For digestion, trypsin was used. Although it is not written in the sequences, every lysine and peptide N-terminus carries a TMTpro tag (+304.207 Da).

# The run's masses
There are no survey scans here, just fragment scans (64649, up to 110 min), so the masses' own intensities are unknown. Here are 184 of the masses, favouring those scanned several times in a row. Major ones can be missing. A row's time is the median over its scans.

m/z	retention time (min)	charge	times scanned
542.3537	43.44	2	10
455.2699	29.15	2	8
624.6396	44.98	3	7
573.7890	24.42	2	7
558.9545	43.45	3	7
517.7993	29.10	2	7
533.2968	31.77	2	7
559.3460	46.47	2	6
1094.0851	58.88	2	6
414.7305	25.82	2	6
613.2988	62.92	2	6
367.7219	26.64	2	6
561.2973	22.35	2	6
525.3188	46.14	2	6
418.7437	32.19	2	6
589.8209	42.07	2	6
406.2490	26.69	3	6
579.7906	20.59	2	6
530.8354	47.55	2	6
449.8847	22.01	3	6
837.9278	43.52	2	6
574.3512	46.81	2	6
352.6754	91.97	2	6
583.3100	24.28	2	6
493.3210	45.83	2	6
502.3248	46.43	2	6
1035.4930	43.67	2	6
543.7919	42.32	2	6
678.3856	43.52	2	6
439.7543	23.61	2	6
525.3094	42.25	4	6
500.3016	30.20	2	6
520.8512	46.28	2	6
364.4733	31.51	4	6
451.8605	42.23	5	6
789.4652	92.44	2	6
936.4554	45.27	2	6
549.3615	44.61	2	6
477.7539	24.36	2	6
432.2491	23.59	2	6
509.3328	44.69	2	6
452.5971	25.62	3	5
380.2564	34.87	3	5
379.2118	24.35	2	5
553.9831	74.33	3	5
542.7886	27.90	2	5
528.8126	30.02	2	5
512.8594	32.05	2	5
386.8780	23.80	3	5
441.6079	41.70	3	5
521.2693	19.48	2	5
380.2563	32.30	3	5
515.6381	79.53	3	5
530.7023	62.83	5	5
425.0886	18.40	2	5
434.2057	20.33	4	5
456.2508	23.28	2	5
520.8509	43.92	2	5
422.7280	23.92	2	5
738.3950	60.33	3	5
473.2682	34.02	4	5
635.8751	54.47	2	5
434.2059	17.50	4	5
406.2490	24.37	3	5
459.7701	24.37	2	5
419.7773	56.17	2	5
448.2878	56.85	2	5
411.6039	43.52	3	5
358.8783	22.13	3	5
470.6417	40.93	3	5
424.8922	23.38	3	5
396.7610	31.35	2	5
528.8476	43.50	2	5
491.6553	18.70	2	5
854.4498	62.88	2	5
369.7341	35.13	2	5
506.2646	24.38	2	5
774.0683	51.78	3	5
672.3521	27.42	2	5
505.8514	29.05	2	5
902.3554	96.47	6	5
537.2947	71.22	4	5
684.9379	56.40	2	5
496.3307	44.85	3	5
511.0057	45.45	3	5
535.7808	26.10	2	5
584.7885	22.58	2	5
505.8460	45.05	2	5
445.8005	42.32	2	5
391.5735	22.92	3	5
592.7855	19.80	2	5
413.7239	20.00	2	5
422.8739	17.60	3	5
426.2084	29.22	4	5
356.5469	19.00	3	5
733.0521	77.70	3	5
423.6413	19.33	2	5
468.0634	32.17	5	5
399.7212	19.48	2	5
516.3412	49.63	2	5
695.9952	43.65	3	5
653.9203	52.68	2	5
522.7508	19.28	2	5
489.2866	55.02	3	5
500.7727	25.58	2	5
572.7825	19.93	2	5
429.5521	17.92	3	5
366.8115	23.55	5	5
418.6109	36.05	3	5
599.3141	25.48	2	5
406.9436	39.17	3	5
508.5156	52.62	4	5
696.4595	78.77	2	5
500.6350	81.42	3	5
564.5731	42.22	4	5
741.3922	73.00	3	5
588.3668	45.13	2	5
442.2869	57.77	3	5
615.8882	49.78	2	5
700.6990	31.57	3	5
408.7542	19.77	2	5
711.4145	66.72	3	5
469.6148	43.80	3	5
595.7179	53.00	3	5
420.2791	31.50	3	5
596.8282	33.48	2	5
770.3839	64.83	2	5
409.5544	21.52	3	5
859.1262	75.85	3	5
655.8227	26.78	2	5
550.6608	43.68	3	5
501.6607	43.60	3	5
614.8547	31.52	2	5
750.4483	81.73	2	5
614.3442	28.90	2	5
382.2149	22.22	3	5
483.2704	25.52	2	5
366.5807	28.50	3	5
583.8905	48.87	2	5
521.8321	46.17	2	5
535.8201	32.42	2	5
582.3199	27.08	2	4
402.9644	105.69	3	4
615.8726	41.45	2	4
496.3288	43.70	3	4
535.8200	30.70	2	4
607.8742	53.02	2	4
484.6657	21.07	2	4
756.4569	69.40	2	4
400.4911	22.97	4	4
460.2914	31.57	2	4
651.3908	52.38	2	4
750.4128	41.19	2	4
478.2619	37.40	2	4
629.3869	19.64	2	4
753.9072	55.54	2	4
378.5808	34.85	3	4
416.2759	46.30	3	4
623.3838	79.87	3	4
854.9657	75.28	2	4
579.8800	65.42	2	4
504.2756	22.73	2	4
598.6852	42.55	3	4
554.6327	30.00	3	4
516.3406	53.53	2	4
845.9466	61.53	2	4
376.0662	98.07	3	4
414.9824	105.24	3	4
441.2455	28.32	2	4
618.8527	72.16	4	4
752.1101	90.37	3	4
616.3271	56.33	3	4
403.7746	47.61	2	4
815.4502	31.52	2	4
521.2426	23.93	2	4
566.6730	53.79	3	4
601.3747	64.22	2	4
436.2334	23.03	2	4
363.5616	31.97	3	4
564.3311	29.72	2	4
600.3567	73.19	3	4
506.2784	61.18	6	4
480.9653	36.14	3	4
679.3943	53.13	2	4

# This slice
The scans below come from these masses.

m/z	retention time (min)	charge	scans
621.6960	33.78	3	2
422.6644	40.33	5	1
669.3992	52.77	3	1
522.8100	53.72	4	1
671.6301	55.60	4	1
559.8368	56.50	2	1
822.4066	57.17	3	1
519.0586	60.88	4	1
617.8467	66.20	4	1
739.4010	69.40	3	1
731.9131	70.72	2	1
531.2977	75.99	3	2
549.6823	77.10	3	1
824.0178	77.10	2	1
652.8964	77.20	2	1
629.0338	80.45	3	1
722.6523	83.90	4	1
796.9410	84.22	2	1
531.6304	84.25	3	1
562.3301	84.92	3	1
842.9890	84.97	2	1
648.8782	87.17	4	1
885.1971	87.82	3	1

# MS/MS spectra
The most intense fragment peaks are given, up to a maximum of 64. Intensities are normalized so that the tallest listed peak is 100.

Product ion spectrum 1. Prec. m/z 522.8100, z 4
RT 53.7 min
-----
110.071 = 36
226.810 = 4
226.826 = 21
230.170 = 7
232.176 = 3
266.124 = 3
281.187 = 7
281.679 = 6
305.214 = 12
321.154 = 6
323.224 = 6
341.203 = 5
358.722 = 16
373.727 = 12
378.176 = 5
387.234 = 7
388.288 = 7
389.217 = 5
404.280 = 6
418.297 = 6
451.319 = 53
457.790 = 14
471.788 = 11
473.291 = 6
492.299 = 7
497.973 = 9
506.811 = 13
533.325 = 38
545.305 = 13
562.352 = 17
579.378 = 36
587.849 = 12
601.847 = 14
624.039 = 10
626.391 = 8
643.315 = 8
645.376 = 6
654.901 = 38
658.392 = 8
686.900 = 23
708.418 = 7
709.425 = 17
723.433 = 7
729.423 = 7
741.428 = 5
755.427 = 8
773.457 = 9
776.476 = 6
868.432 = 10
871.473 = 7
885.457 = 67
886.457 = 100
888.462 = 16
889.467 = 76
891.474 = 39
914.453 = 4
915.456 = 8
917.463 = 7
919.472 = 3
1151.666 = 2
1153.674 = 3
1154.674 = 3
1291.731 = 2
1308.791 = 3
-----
Annotation:
451.319 → y1
533.325 → b2
579.378 → y2
110.071 → Imm-H
686.900 → b10++
562.352 → a3
358.722 → y3++
601.847 → b8++
506.811 → precursor-CH4SO++++
545.305 → b7++
305.214 → cleaved tag
373.727 → b4++
471.788 → b6++
773.457 → y4
755.427 → b11++
658.392 → b9++
729.423 → b4-NH3
387.234 → y4++
418.297 → b1
281.679 → y2-NH3++
741.428 → y10-NH3++
1308.791 → b10-CH4SO
Hits:
- LDGRPVM[Oxidation]IIGHQK | 99%

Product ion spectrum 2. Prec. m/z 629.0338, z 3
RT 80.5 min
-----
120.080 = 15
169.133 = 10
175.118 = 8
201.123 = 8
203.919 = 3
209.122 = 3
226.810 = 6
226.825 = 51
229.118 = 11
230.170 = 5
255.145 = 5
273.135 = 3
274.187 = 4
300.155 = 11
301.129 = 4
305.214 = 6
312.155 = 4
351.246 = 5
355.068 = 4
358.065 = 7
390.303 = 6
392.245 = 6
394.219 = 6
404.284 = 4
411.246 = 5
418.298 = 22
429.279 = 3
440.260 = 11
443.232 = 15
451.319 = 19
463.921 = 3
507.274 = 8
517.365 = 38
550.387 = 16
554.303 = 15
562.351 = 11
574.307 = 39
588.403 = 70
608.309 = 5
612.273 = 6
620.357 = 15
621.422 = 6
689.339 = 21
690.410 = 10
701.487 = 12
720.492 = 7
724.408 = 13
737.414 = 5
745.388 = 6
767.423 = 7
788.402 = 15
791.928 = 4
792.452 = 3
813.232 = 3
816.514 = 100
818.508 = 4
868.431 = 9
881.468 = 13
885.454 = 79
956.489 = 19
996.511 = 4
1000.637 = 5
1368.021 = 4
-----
Annotation:
816.514 → b5
885.454 → y7
588.403 → b3
574.307 → y4
517.365 → b2
418.298 → b1
689.339 → y5
956.489 → y8
443.232 → y7++
788.402 → y6
701.487 → b4
300.155 → AID internal
229.118 → ID internal
868.431 → y7-NH3
175.118 → y1
201.123 → ID-CO internal
390.303 → a1
612.273 → PVDYH internal
394.219 → y3-NH3
305.214 → cleaved tag
411.246 → y3
1000.637 → b7
274.187 → y2
301.129 → YH internal
312.155 → PVD internal
273.135 → YH-CO internal
Hits:
- LVAIDIAPVDYHVR | 99%
Apparently also in the isolation window: SDLFNVNAGIVK, 3+, precursor 629.04. Ions: y1 451.319, b2 507.274, y2 550.387, b3 620.357, y4 720.492, b4 767.423, b5 881.468

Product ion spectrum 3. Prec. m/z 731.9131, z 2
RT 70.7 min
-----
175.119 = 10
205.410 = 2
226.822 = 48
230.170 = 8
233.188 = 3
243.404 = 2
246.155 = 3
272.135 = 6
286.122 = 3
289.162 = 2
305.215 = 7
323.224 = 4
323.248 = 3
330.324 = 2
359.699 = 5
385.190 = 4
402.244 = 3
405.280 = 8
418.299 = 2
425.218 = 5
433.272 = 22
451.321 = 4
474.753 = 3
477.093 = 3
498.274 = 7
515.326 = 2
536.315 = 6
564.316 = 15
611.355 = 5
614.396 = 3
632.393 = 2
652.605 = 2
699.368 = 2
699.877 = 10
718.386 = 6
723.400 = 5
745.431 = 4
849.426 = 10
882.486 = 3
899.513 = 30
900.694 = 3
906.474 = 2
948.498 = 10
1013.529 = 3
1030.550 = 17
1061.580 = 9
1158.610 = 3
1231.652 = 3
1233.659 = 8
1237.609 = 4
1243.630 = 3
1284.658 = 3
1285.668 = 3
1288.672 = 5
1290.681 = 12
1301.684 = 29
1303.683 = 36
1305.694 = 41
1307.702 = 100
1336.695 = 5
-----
Annotation:
899.513 → y8
433.272 → b1
1030.550 → y9
564.316 → b2
948.498 → b6
849.426 → b5
175.119 → y1
1061.580 → b7
405.280 → a1
498.274 → PGMVL internal
305.215 → cleaved tag
272.135 → y2-NH3
718.386 → b4
536.315 → a2
611.355 → PGMVLI internal
723.400 → precursor-NH3++
745.431 → y6
385.190 → PGMV internal
882.486 → y8-NH3
1013.529 → y9-NH3
286.122 → MPG internal
402.244 → y3
614.396 → y5
515.326 → y4
289.162 → y2
Hits:
- QMPGMVLINR | 99%

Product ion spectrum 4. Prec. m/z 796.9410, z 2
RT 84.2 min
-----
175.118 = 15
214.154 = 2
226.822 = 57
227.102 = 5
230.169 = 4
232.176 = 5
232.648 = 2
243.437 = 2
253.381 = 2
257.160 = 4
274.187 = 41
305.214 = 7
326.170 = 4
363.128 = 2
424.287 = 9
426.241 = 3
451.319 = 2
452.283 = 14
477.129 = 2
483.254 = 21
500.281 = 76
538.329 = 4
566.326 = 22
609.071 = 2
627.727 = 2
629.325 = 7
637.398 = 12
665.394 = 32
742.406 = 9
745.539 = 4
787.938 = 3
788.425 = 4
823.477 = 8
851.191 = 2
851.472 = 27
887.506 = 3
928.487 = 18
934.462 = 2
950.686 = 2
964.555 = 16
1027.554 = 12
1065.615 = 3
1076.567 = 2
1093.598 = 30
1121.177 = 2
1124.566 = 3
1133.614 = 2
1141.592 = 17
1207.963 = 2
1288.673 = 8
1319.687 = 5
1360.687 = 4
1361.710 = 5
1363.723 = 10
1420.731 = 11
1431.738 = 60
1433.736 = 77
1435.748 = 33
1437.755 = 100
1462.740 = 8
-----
Annotation:
500.281 → y4
274.187 → y2
665.394 → b3
1093.598 → b6
851.472 → b4
566.326 → b2
483.254 → y4-NH3
928.487 → y7
1141.592 → y9
964.555 → b5
175.118 → y1
452.283 → b1
1027.554 → y8
637.398 → a3
424.287 → a1
742.406 → y6
823.477 → a4
305.214 → cleaved tag
629.325 → y5
1319.687 → b8
227.102 → EP internal
326.170 → PEV internal
788.425 → precursor-NH3++
257.160 → y2-NH3
538.329 → a2
1124.566 → y9-NH3
787.938 → precursor-H2O++
1076.567 → b6-NH3
Hits:
- FNVWLEPEVR | 99%

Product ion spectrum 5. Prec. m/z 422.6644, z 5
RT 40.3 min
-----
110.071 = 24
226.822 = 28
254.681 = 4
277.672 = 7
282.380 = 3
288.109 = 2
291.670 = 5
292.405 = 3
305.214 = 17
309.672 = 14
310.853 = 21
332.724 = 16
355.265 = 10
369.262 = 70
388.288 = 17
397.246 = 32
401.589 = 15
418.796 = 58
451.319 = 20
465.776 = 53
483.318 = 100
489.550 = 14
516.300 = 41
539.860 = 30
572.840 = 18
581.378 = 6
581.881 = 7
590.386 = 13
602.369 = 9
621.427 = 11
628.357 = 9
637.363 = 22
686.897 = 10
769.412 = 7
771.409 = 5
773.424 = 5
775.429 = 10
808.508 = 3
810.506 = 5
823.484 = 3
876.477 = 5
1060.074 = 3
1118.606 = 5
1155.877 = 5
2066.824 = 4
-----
Annotation:
483.318 → b3++
369.262 → b1++
418.796 → b2++
465.776 → y5++
516.300 → y6++
397.246 → y4++
539.860 → b4++
110.071 → Imm-H
637.363 → y8++
310.853 → y5+++
572.840 → y7++
305.214 → cleaved tag
332.724 → y3++
590.386 → b5++
686.897 → y9++
628.357 → y8-H2O++
581.881 → b5-H2O++ isotope
581.378 → b5-H2O++
Hits:
- KVELTHEGKR | 99%

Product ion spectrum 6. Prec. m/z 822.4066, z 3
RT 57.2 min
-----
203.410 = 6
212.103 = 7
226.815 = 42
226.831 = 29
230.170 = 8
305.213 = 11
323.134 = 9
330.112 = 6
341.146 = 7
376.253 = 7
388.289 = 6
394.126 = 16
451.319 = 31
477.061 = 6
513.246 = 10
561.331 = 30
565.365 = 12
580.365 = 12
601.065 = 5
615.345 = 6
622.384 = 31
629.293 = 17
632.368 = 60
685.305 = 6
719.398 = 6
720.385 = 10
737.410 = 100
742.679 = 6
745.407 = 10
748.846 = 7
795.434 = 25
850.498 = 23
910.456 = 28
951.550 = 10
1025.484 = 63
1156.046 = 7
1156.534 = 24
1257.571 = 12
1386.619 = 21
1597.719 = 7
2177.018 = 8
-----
Annotation:
737.410 → y4
1025.484 → b7
632.368 → b4
622.384 → y3
451.319 → y1
561.331 → b3
910.456 → b6
795.434 → b5
1156.534 → b8
850.498 → y5
1386.619 → b10
394.126 → YDD internal
1257.571 → b9
565.365 → y2
305.213 → cleaved tag
720.385 → y4-NH3
951.550 → y6
1597.719 → b12-H2O
376.253 → b1
615.345 → b4-NH3
719.398 → y4-H2O
Hits:
- AGQAYDDMTEQTIN[Deamidated]GNK | 99%

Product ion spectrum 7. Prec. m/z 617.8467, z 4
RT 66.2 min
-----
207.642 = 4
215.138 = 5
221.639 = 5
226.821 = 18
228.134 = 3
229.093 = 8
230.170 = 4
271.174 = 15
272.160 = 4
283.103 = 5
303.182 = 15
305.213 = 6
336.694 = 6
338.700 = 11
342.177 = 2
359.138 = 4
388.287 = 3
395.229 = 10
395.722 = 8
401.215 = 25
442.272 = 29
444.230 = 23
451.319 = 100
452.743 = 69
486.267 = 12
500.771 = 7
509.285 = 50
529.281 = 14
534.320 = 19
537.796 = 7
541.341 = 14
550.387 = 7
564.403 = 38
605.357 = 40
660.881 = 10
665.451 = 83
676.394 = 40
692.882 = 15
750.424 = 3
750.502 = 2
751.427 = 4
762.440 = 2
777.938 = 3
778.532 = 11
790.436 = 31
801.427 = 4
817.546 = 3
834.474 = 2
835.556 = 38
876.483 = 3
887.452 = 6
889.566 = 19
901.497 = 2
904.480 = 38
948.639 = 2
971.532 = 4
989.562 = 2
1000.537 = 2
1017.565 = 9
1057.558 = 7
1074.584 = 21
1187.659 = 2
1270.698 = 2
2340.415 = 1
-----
Annotation:
451.319 → y1
442.272 → b1
401.215 → b4++
889.566 → y5
692.882 → y9++
271.174 → b2++
541.341 → b2
486.267 → b6++
660.881 → y9-CH4SO++
550.387 → y2
305.213 → cleaved tag
336.694 → b3++
221.639 → b1++
971.532 → b6
801.427 → b4
359.138 → PNM[Oxidation] internal
777.938 → y11++
834.474 → y12++
Hits:
- HVMELGIPNM[Oxidation]HPELVK | 99%
Apparently also in the isolation window: TQAANNLGITIK, 3+, precursor 618.04. Ions: b2 534.320, y2 564.403, b3 605.357, y3 665.451, b4 676.394, y4 778.532, b5 790.436, y5 835.556, b6 904.480, y6 948.639, b7 1017.565, b8 1074.584

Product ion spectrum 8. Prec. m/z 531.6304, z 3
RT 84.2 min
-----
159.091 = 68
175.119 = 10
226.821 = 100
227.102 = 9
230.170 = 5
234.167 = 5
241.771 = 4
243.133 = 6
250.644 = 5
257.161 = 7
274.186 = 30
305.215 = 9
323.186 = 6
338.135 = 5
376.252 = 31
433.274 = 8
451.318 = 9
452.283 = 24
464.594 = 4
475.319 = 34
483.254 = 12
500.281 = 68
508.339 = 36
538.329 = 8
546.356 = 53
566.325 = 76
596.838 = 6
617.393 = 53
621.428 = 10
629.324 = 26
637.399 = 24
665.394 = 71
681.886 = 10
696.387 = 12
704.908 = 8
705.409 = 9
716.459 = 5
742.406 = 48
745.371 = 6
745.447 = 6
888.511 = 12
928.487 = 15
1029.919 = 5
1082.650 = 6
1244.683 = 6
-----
The same neutral mass as scan 4, at another charge and at about the same time. Recurring here: that scan's b2, b3, y1, y2, y4, y5, y6 and y7.
Annotation:
566.325 → b2
665.394 → b3
159.091 → Imm-W
500.281 → y4
742.406 → y6
274.186 → y2
629.324 → y5
452.283 → b1
637.399 → a3
928.487 → y7
483.254 → y4-NH3
175.119 → y1
305.215 → cleaved tag
227.102 → EP internal
538.329 → a2
257.161 → y2-NH3
243.133 → LE internal
250.644 → y4++
Hits:
- FNVWLEPEVR | 99%

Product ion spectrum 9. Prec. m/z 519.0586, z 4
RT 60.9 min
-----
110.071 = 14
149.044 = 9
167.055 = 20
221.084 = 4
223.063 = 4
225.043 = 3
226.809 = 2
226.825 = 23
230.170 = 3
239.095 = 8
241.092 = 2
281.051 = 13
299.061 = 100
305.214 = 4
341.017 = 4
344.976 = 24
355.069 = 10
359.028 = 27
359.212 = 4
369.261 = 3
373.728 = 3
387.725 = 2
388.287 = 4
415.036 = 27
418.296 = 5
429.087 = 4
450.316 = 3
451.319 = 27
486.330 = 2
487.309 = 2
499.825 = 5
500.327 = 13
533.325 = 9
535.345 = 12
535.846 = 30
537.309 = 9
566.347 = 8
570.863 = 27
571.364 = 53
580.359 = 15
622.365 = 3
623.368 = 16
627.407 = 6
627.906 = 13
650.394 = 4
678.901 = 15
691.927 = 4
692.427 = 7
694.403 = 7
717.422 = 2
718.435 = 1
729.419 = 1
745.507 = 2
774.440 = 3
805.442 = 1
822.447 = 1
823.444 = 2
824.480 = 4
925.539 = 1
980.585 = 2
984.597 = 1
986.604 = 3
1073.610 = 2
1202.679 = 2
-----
Compared with scan 1, this peptide measures about 15.01 Da lighter. Recurring here: that scan's b1, b2, b4++ and y1.
Annotation:
451.319 → y1
678.901 → b10++
580.359 → y2
110.071 → Imm-H
537.309 → b7++
533.325 → b2
418.296 → b1
359.212 → y3++
305.214 → cleaved tag
650.394 → b9++
774.440 → y4
373.728 → b4++
717.422 → y3
387.725 → y4++
1073.610 → b7
729.419 → b4-NH3
925.539 → b6-NH3
Hits:
- LDGRPVMIIGHQ[Deamidated]K | 99%

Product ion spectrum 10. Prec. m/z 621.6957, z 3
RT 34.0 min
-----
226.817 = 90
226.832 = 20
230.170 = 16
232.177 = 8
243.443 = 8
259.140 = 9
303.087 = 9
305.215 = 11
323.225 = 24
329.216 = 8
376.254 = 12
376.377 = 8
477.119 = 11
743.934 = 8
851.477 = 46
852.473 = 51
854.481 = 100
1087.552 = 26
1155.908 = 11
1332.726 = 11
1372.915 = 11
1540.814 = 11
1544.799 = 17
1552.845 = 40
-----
Annotation: none
Hits: not identified

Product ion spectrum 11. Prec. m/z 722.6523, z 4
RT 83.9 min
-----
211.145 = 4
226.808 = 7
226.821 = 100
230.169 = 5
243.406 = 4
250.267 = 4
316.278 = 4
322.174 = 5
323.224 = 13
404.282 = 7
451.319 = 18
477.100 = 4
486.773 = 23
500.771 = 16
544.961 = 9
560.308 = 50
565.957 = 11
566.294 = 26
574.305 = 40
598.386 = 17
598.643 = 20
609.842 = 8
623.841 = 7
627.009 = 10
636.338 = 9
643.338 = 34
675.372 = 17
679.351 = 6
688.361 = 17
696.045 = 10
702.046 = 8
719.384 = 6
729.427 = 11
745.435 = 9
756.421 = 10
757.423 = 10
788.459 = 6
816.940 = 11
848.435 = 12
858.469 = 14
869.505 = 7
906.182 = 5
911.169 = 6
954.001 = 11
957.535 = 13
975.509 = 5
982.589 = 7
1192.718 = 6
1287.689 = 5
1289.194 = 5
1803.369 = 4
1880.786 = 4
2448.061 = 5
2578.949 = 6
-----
Annotation: none
Hits: no peptide assigned

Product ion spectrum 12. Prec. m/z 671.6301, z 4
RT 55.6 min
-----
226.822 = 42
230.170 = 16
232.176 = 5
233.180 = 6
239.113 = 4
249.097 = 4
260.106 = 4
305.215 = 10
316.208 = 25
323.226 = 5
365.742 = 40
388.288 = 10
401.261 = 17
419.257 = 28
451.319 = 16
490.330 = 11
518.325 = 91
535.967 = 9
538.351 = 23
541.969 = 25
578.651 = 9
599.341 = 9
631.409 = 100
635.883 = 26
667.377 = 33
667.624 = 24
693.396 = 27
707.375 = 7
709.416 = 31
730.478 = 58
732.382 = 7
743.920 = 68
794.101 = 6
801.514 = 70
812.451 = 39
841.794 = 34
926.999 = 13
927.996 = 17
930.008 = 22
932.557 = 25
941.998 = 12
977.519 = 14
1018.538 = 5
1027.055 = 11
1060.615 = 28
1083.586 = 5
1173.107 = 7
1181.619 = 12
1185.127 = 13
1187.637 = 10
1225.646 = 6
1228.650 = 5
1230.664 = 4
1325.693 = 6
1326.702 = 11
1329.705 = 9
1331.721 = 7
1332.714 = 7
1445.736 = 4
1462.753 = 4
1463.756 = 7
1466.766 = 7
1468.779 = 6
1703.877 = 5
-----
Annotation:
631.409 → b3
518.325 → b2
801.514 → b5
743.920 → y8++
730.478 → b4
812.451 → y9++
667.377 → precursor-NH3++++
709.416 → y4
419.257 → b1
1060.615 → b7
693.396 → y7++
635.883 → y6++
541.969 → y9+++
932.557 → b6
667.624 → precursor-NH3++++ isotope
538.351 → y2
451.319 → y1
977.519 → y12++
941.998 → y11++
490.330 → a2
1027.055 → y13++
305.215 → cleaved tag
599.341 → b8++
707.375 → b10++
1018.538 → y13-NH3++
1083.586 → y14++
239.113 → HT internal
260.106 → MQ internal
Hits:
- NVIVAMQHTDKEGNSK | 99%

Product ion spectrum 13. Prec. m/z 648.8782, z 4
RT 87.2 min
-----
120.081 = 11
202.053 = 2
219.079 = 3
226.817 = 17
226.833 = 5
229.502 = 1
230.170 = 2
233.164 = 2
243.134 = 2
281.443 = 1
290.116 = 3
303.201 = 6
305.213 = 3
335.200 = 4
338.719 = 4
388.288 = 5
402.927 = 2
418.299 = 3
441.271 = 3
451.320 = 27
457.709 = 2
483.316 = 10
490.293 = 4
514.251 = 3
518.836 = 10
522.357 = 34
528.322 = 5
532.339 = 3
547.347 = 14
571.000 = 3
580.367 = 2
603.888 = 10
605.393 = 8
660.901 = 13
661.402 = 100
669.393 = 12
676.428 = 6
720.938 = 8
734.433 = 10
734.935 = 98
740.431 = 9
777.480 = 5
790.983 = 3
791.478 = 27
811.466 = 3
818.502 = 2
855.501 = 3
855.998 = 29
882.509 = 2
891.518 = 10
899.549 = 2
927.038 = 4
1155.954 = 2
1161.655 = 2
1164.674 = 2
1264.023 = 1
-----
Annotation:
661.402 → b7++
734.935 → b8++
522.357 → y2
855.998 → b10++
791.478 → b9++
451.320 → y1
547.347 → b5++
669.393 → y3
120.081 → Imm-F
518.836 → b4++
483.316 → b3++
891.518 → b11++
603.888 → b6++
740.431 → y4
605.393 → y3-CH4SO
303.201 → y3-CH4SO++
676.428 → y4-CH4SO
927.038 → b12++
335.200 → y3++
305.213 → cleaved tag
811.466 → y5
219.079 → AM[Oxidation] internal
290.116 → AAM[Oxidation] internal
418.299 → b1
818.502 → y6-CH4SO
243.134 → IE internal
882.509 → y6
Hits:
- LKDAGLDFIEAAAM[Oxidation]AK | 99%

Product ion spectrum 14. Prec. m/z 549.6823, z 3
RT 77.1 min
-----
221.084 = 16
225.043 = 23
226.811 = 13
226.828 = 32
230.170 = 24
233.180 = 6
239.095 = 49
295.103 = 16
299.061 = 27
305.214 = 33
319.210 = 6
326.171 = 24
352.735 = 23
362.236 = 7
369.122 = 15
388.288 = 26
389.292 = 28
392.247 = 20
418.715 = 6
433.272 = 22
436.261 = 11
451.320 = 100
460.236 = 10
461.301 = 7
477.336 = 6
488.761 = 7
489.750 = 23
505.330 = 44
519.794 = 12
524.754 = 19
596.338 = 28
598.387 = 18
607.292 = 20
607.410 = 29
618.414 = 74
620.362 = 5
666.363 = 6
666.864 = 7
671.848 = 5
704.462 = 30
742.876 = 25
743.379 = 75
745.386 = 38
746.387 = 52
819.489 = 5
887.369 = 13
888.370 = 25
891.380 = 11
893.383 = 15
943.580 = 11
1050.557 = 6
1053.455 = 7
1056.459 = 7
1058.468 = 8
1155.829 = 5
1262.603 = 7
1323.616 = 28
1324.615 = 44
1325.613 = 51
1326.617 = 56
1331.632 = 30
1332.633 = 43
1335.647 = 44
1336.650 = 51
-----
Annotation:
451.320 → y1
618.414 → b3
505.330 → b2
305.214 → cleaved tag
704.462 → y4
607.410 → y3
326.171 → PID internal
352.735 → y4++
392.247 → b1
943.580 → b6
477.336 → a2
819.489 → y5
Hits:
- SIIPIDPGVK | 99%

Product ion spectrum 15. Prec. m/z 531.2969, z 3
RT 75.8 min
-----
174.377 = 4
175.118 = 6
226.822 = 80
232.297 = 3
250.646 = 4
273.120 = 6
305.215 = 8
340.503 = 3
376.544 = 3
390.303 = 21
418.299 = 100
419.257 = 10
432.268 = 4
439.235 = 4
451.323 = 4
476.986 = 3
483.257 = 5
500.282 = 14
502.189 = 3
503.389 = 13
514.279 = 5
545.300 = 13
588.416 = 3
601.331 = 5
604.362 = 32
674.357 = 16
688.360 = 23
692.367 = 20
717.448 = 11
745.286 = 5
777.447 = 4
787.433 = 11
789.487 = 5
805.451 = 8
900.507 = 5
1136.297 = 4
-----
Annotation:
688.360 → y6
692.367 → b3
674.357 → b3-H2O
500.282 → y4
787.433 → y7
419.257 → b1
805.451 → b4
305.215 → cleaved tag
273.120 → y2-NH3
175.118 → y1
900.507 → y8
483.257 → y4-NH3
601.331 → y5
250.646 → y4++
Hits:
- NWSLVSTPLDR | 99%

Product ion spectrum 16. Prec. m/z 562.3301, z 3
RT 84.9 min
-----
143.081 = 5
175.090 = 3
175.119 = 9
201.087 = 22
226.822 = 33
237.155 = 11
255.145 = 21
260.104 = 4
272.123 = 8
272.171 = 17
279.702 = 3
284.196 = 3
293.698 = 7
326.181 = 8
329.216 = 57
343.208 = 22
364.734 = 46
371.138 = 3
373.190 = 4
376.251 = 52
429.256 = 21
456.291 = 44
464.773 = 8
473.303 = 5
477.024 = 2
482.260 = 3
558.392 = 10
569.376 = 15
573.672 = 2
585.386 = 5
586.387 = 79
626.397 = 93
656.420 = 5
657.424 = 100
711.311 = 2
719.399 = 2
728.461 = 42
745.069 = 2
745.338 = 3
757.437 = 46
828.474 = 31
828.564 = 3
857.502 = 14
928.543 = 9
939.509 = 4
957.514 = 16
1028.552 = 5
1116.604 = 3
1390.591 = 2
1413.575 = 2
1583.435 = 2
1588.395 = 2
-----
Annotation:
657.424 → b4
626.397 → y6
586.387 → b3
376.251 → b1
757.437 → y7
456.291 → y4
728.461 → b5
828.474 → y8
343.208 → y3
201.087 → AE internal
255.145 → y2-NH3
272.171 → y2
957.514 → y9
569.376 → y5
857.502 → b6
558.392 → a3
175.119 → y1
928.543 → b7
326.181 → y3-NH3
272.123 → AAE internal
473.303 → b2
1028.552 → y10
143.081 → AA internal
260.104 → AMG internal
939.509 → y9-H2O
373.190 → AMGI internal
284.196 → GII internal
1116.604 → b9
482.260 → PLAAE internal
Hits:
- APLAAEAMGIIAPR | 99%

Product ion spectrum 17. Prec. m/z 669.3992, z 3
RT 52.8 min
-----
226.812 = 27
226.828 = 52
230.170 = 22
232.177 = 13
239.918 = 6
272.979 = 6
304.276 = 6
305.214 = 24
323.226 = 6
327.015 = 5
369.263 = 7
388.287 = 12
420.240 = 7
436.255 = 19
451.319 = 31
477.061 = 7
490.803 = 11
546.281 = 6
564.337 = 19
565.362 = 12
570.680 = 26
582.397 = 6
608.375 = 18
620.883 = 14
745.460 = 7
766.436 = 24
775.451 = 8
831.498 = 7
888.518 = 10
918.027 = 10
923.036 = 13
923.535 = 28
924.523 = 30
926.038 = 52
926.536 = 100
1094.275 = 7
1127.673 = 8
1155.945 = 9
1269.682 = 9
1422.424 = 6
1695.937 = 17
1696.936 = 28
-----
Annotation:
451.319 → y1
305.214 → cleaved tag
766.436 → y4
564.337 → b5++
620.883 → b6++
565.362 → y2
490.803 → b4++
1269.682 → y9
1127.673 → b5
369.263 → b1++
Hits:
- KGGEFLSNNK | 99%

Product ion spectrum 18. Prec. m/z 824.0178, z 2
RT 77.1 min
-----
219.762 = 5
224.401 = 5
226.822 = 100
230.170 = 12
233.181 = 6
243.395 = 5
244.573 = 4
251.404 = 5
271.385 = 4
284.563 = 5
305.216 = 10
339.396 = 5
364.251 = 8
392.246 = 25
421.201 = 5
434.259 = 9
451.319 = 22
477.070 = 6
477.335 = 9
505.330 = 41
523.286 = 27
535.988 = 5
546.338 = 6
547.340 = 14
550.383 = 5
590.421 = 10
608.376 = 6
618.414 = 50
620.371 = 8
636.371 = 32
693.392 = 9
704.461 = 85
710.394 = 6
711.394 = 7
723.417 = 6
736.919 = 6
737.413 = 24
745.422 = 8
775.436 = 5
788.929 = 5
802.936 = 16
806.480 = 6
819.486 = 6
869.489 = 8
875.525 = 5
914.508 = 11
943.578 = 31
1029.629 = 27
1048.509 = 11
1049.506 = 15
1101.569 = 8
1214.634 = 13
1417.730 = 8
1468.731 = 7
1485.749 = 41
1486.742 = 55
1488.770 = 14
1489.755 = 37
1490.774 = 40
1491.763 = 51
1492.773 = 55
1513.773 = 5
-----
Same neutral mass as scan 14, at another charge and at about the same time. Shared peaks include that scan's b1, b2, b3, b6, y1, y4 and y5.
Annotation:
704.461 → y4
618.414 → b3
505.330 → b2
943.578 → b6
1029.629 → y7
392.246 → b1
451.319 → y1
590.421 → a3
305.216 → cleaved tag
477.335 → a2
364.251 → a1
819.486 → y5
550.383 → y2
Hits:
- SIIPIDPGVK | 99%

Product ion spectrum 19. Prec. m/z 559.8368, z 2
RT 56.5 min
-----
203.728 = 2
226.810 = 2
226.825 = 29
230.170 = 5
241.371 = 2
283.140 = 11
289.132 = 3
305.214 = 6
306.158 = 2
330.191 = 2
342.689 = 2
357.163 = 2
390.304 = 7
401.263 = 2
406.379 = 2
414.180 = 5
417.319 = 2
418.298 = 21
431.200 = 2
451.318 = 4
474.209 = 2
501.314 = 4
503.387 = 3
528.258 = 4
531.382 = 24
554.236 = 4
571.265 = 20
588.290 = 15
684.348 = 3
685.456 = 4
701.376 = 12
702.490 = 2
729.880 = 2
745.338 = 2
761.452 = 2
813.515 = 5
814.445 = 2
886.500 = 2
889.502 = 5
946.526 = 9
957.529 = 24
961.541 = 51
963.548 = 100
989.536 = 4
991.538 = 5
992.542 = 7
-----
Annotation:
531.382 → b2
418.298 → b1
571.265 → y5-NH3
588.290 → y5
701.376 → y6
283.140 → PGQ internal
390.304 → a1
305.214 → cleaved tag
813.515 → b5
414.180 → PGQM internal
685.456 → b4
503.387 → a2
289.132 → y2-NH3
684.348 → y6-NH3
306.158 → y2
474.209 → y4-NH3
Hits:
- IIPGQMR | 50%

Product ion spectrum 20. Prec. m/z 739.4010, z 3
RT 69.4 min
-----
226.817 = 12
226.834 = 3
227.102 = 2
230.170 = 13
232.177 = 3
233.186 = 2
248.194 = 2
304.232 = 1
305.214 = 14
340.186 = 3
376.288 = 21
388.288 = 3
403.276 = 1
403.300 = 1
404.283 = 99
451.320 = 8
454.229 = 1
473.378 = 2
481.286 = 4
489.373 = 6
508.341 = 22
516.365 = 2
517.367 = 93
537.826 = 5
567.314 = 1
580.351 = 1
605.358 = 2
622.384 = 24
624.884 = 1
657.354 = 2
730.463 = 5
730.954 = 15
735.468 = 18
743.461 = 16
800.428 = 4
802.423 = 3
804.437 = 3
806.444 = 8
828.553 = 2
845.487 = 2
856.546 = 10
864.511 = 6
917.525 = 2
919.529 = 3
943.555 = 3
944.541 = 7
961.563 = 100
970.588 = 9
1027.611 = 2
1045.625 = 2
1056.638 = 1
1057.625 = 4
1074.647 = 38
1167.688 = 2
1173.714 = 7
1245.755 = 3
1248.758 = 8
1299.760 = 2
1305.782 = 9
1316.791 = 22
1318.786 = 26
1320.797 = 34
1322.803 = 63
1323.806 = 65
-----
Annotation: none
Hits: not identified
Some peaks fit a peptide that may have been co-isolated: VLPELNGK, 2+, precursor 739.46. Ions: y1 451.320, y2 508.341, b2 517.367, y3 622.384, y4 735.468, b4 743.461, b5 856.546, y5 864.511, y6 961.563, b6 970.588, b7 1027.611, y7 1074.647

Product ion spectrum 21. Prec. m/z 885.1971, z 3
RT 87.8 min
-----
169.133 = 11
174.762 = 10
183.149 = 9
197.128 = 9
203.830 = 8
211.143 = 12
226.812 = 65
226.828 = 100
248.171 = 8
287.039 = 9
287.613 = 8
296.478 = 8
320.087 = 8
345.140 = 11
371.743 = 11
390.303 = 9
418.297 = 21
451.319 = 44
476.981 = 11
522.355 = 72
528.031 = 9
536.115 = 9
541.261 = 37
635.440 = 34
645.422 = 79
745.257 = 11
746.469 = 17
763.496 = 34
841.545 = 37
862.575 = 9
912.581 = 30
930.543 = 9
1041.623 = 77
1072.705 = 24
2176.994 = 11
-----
Annotation:
645.422 → b3
1041.623 → b7
522.355 → y2
451.319 → y1
541.261 → PVTQD internal
841.545 → b5
763.496 → y4
635.440 → y3
912.581 → b6
1072.705 → y7
418.297 → b1
746.469 → y4-NH3
211.143 → PL internal
345.140 → TQD internal
169.133 → PV-CO internal
390.303 → a1
183.149 → PL-CO internal
197.128 → PV internal
Hits:
- ILNPVAEPVTQDPLVQLAK | 99%

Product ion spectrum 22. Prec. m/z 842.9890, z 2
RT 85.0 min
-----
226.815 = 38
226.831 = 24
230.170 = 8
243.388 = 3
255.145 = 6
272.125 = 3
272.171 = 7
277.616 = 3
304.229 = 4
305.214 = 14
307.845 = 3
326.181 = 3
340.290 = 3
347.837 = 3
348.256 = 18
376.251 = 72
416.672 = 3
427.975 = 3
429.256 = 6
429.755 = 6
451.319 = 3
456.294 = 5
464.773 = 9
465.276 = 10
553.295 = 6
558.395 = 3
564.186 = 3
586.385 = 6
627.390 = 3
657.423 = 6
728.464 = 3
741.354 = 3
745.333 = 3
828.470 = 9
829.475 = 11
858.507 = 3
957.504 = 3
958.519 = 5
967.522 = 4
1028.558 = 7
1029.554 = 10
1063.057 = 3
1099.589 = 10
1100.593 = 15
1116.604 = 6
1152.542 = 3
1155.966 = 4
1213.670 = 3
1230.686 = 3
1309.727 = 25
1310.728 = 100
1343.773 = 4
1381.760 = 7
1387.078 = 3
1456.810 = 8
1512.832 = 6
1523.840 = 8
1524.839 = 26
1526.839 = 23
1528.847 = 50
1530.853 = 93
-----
The same neutral mass as scan 16, at another charge and at about the same time. Recurring here: that scan's b4, b5, b9, y2, y4, y8, y9 and y10.
Annotation:
376.251 → b1
1309.727 → y13
348.256 → a1
305.214 → cleaved tag
1099.589 → y11
828.470 → y8
272.171 → y2
1028.558 → y10
586.385 → b3
255.145 → y2-NH3
553.295 → PLAAEA internal
1116.604 → b9
657.423 → b4
456.294 → y4
957.504 → y9
326.181 → y3-NH3
558.395 → a3
272.125 → AAE internal
728.464 → b5
Hits:
- APLAAEAMGIIAPR | 99%

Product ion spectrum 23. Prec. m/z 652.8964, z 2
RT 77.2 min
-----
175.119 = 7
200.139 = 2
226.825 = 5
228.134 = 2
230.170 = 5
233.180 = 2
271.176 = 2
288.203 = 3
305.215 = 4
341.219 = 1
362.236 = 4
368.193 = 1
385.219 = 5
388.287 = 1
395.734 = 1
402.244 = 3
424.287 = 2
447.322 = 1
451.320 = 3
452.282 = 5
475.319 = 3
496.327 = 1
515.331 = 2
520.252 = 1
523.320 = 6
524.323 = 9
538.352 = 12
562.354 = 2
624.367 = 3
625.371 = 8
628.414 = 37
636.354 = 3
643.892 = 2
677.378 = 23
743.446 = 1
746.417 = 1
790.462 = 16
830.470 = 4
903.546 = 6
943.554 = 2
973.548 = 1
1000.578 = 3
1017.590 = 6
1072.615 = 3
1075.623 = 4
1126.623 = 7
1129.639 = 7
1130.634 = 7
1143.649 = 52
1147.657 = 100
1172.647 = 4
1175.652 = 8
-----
Annotation:
628.414 → y5
677.378 → b4
790.462 → b5
175.119 → y1
903.546 → b6
1017.590 → b7
385.219 → y3-NH3
362.236 → b1
305.215 → cleaved tag
830.470 → y7
475.319 → b2
288.203 → y2
402.244 → y3
271.176 → y2-NH3
943.554 → y8
643.892 → precursor-H2O++
515.331 → y4
562.354 → b3
447.322 → a2
743.446 → y6
341.219 → LIN internal
Hits:
- GISDLINIR | 99%

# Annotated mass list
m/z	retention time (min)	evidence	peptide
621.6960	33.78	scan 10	unassigned
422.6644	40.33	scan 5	KVELTHEGKR
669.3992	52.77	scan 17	KGGEFLSNNK
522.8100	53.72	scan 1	LDGRPVM[Oxidation]IIGHQK
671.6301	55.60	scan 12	NVIVAMQHTDKEGNSK
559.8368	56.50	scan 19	IIPGQMR (uncertain)
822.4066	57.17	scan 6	AGQAYDDMTEQTIN[Deamidated]GNK
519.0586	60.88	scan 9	LDGRPVMIIGHQ[Deamidated]K
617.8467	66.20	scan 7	HVMELGIPNM[Oxidation]HPELVK
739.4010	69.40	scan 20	unassigned
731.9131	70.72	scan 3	QMPGMVLINR
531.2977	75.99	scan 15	NWSLVSTPLDR
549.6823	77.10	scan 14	SIIPIDPGVK
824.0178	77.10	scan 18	SIIPIDPGVK
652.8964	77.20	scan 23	GISDLINIR
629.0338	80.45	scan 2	LVAIDIAPVDYHVR
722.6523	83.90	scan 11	unassigned
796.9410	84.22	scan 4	FNVWLEPEVR
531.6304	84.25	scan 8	FNVWLEPEVR
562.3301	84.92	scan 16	APLAAEAMGIIAPR
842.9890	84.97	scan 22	APLAAEAMGIIAPR
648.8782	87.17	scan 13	LKDAGLDFIEAAAM[Oxidation]AK
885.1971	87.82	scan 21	ILNPVAEPVTQDPLVQLAK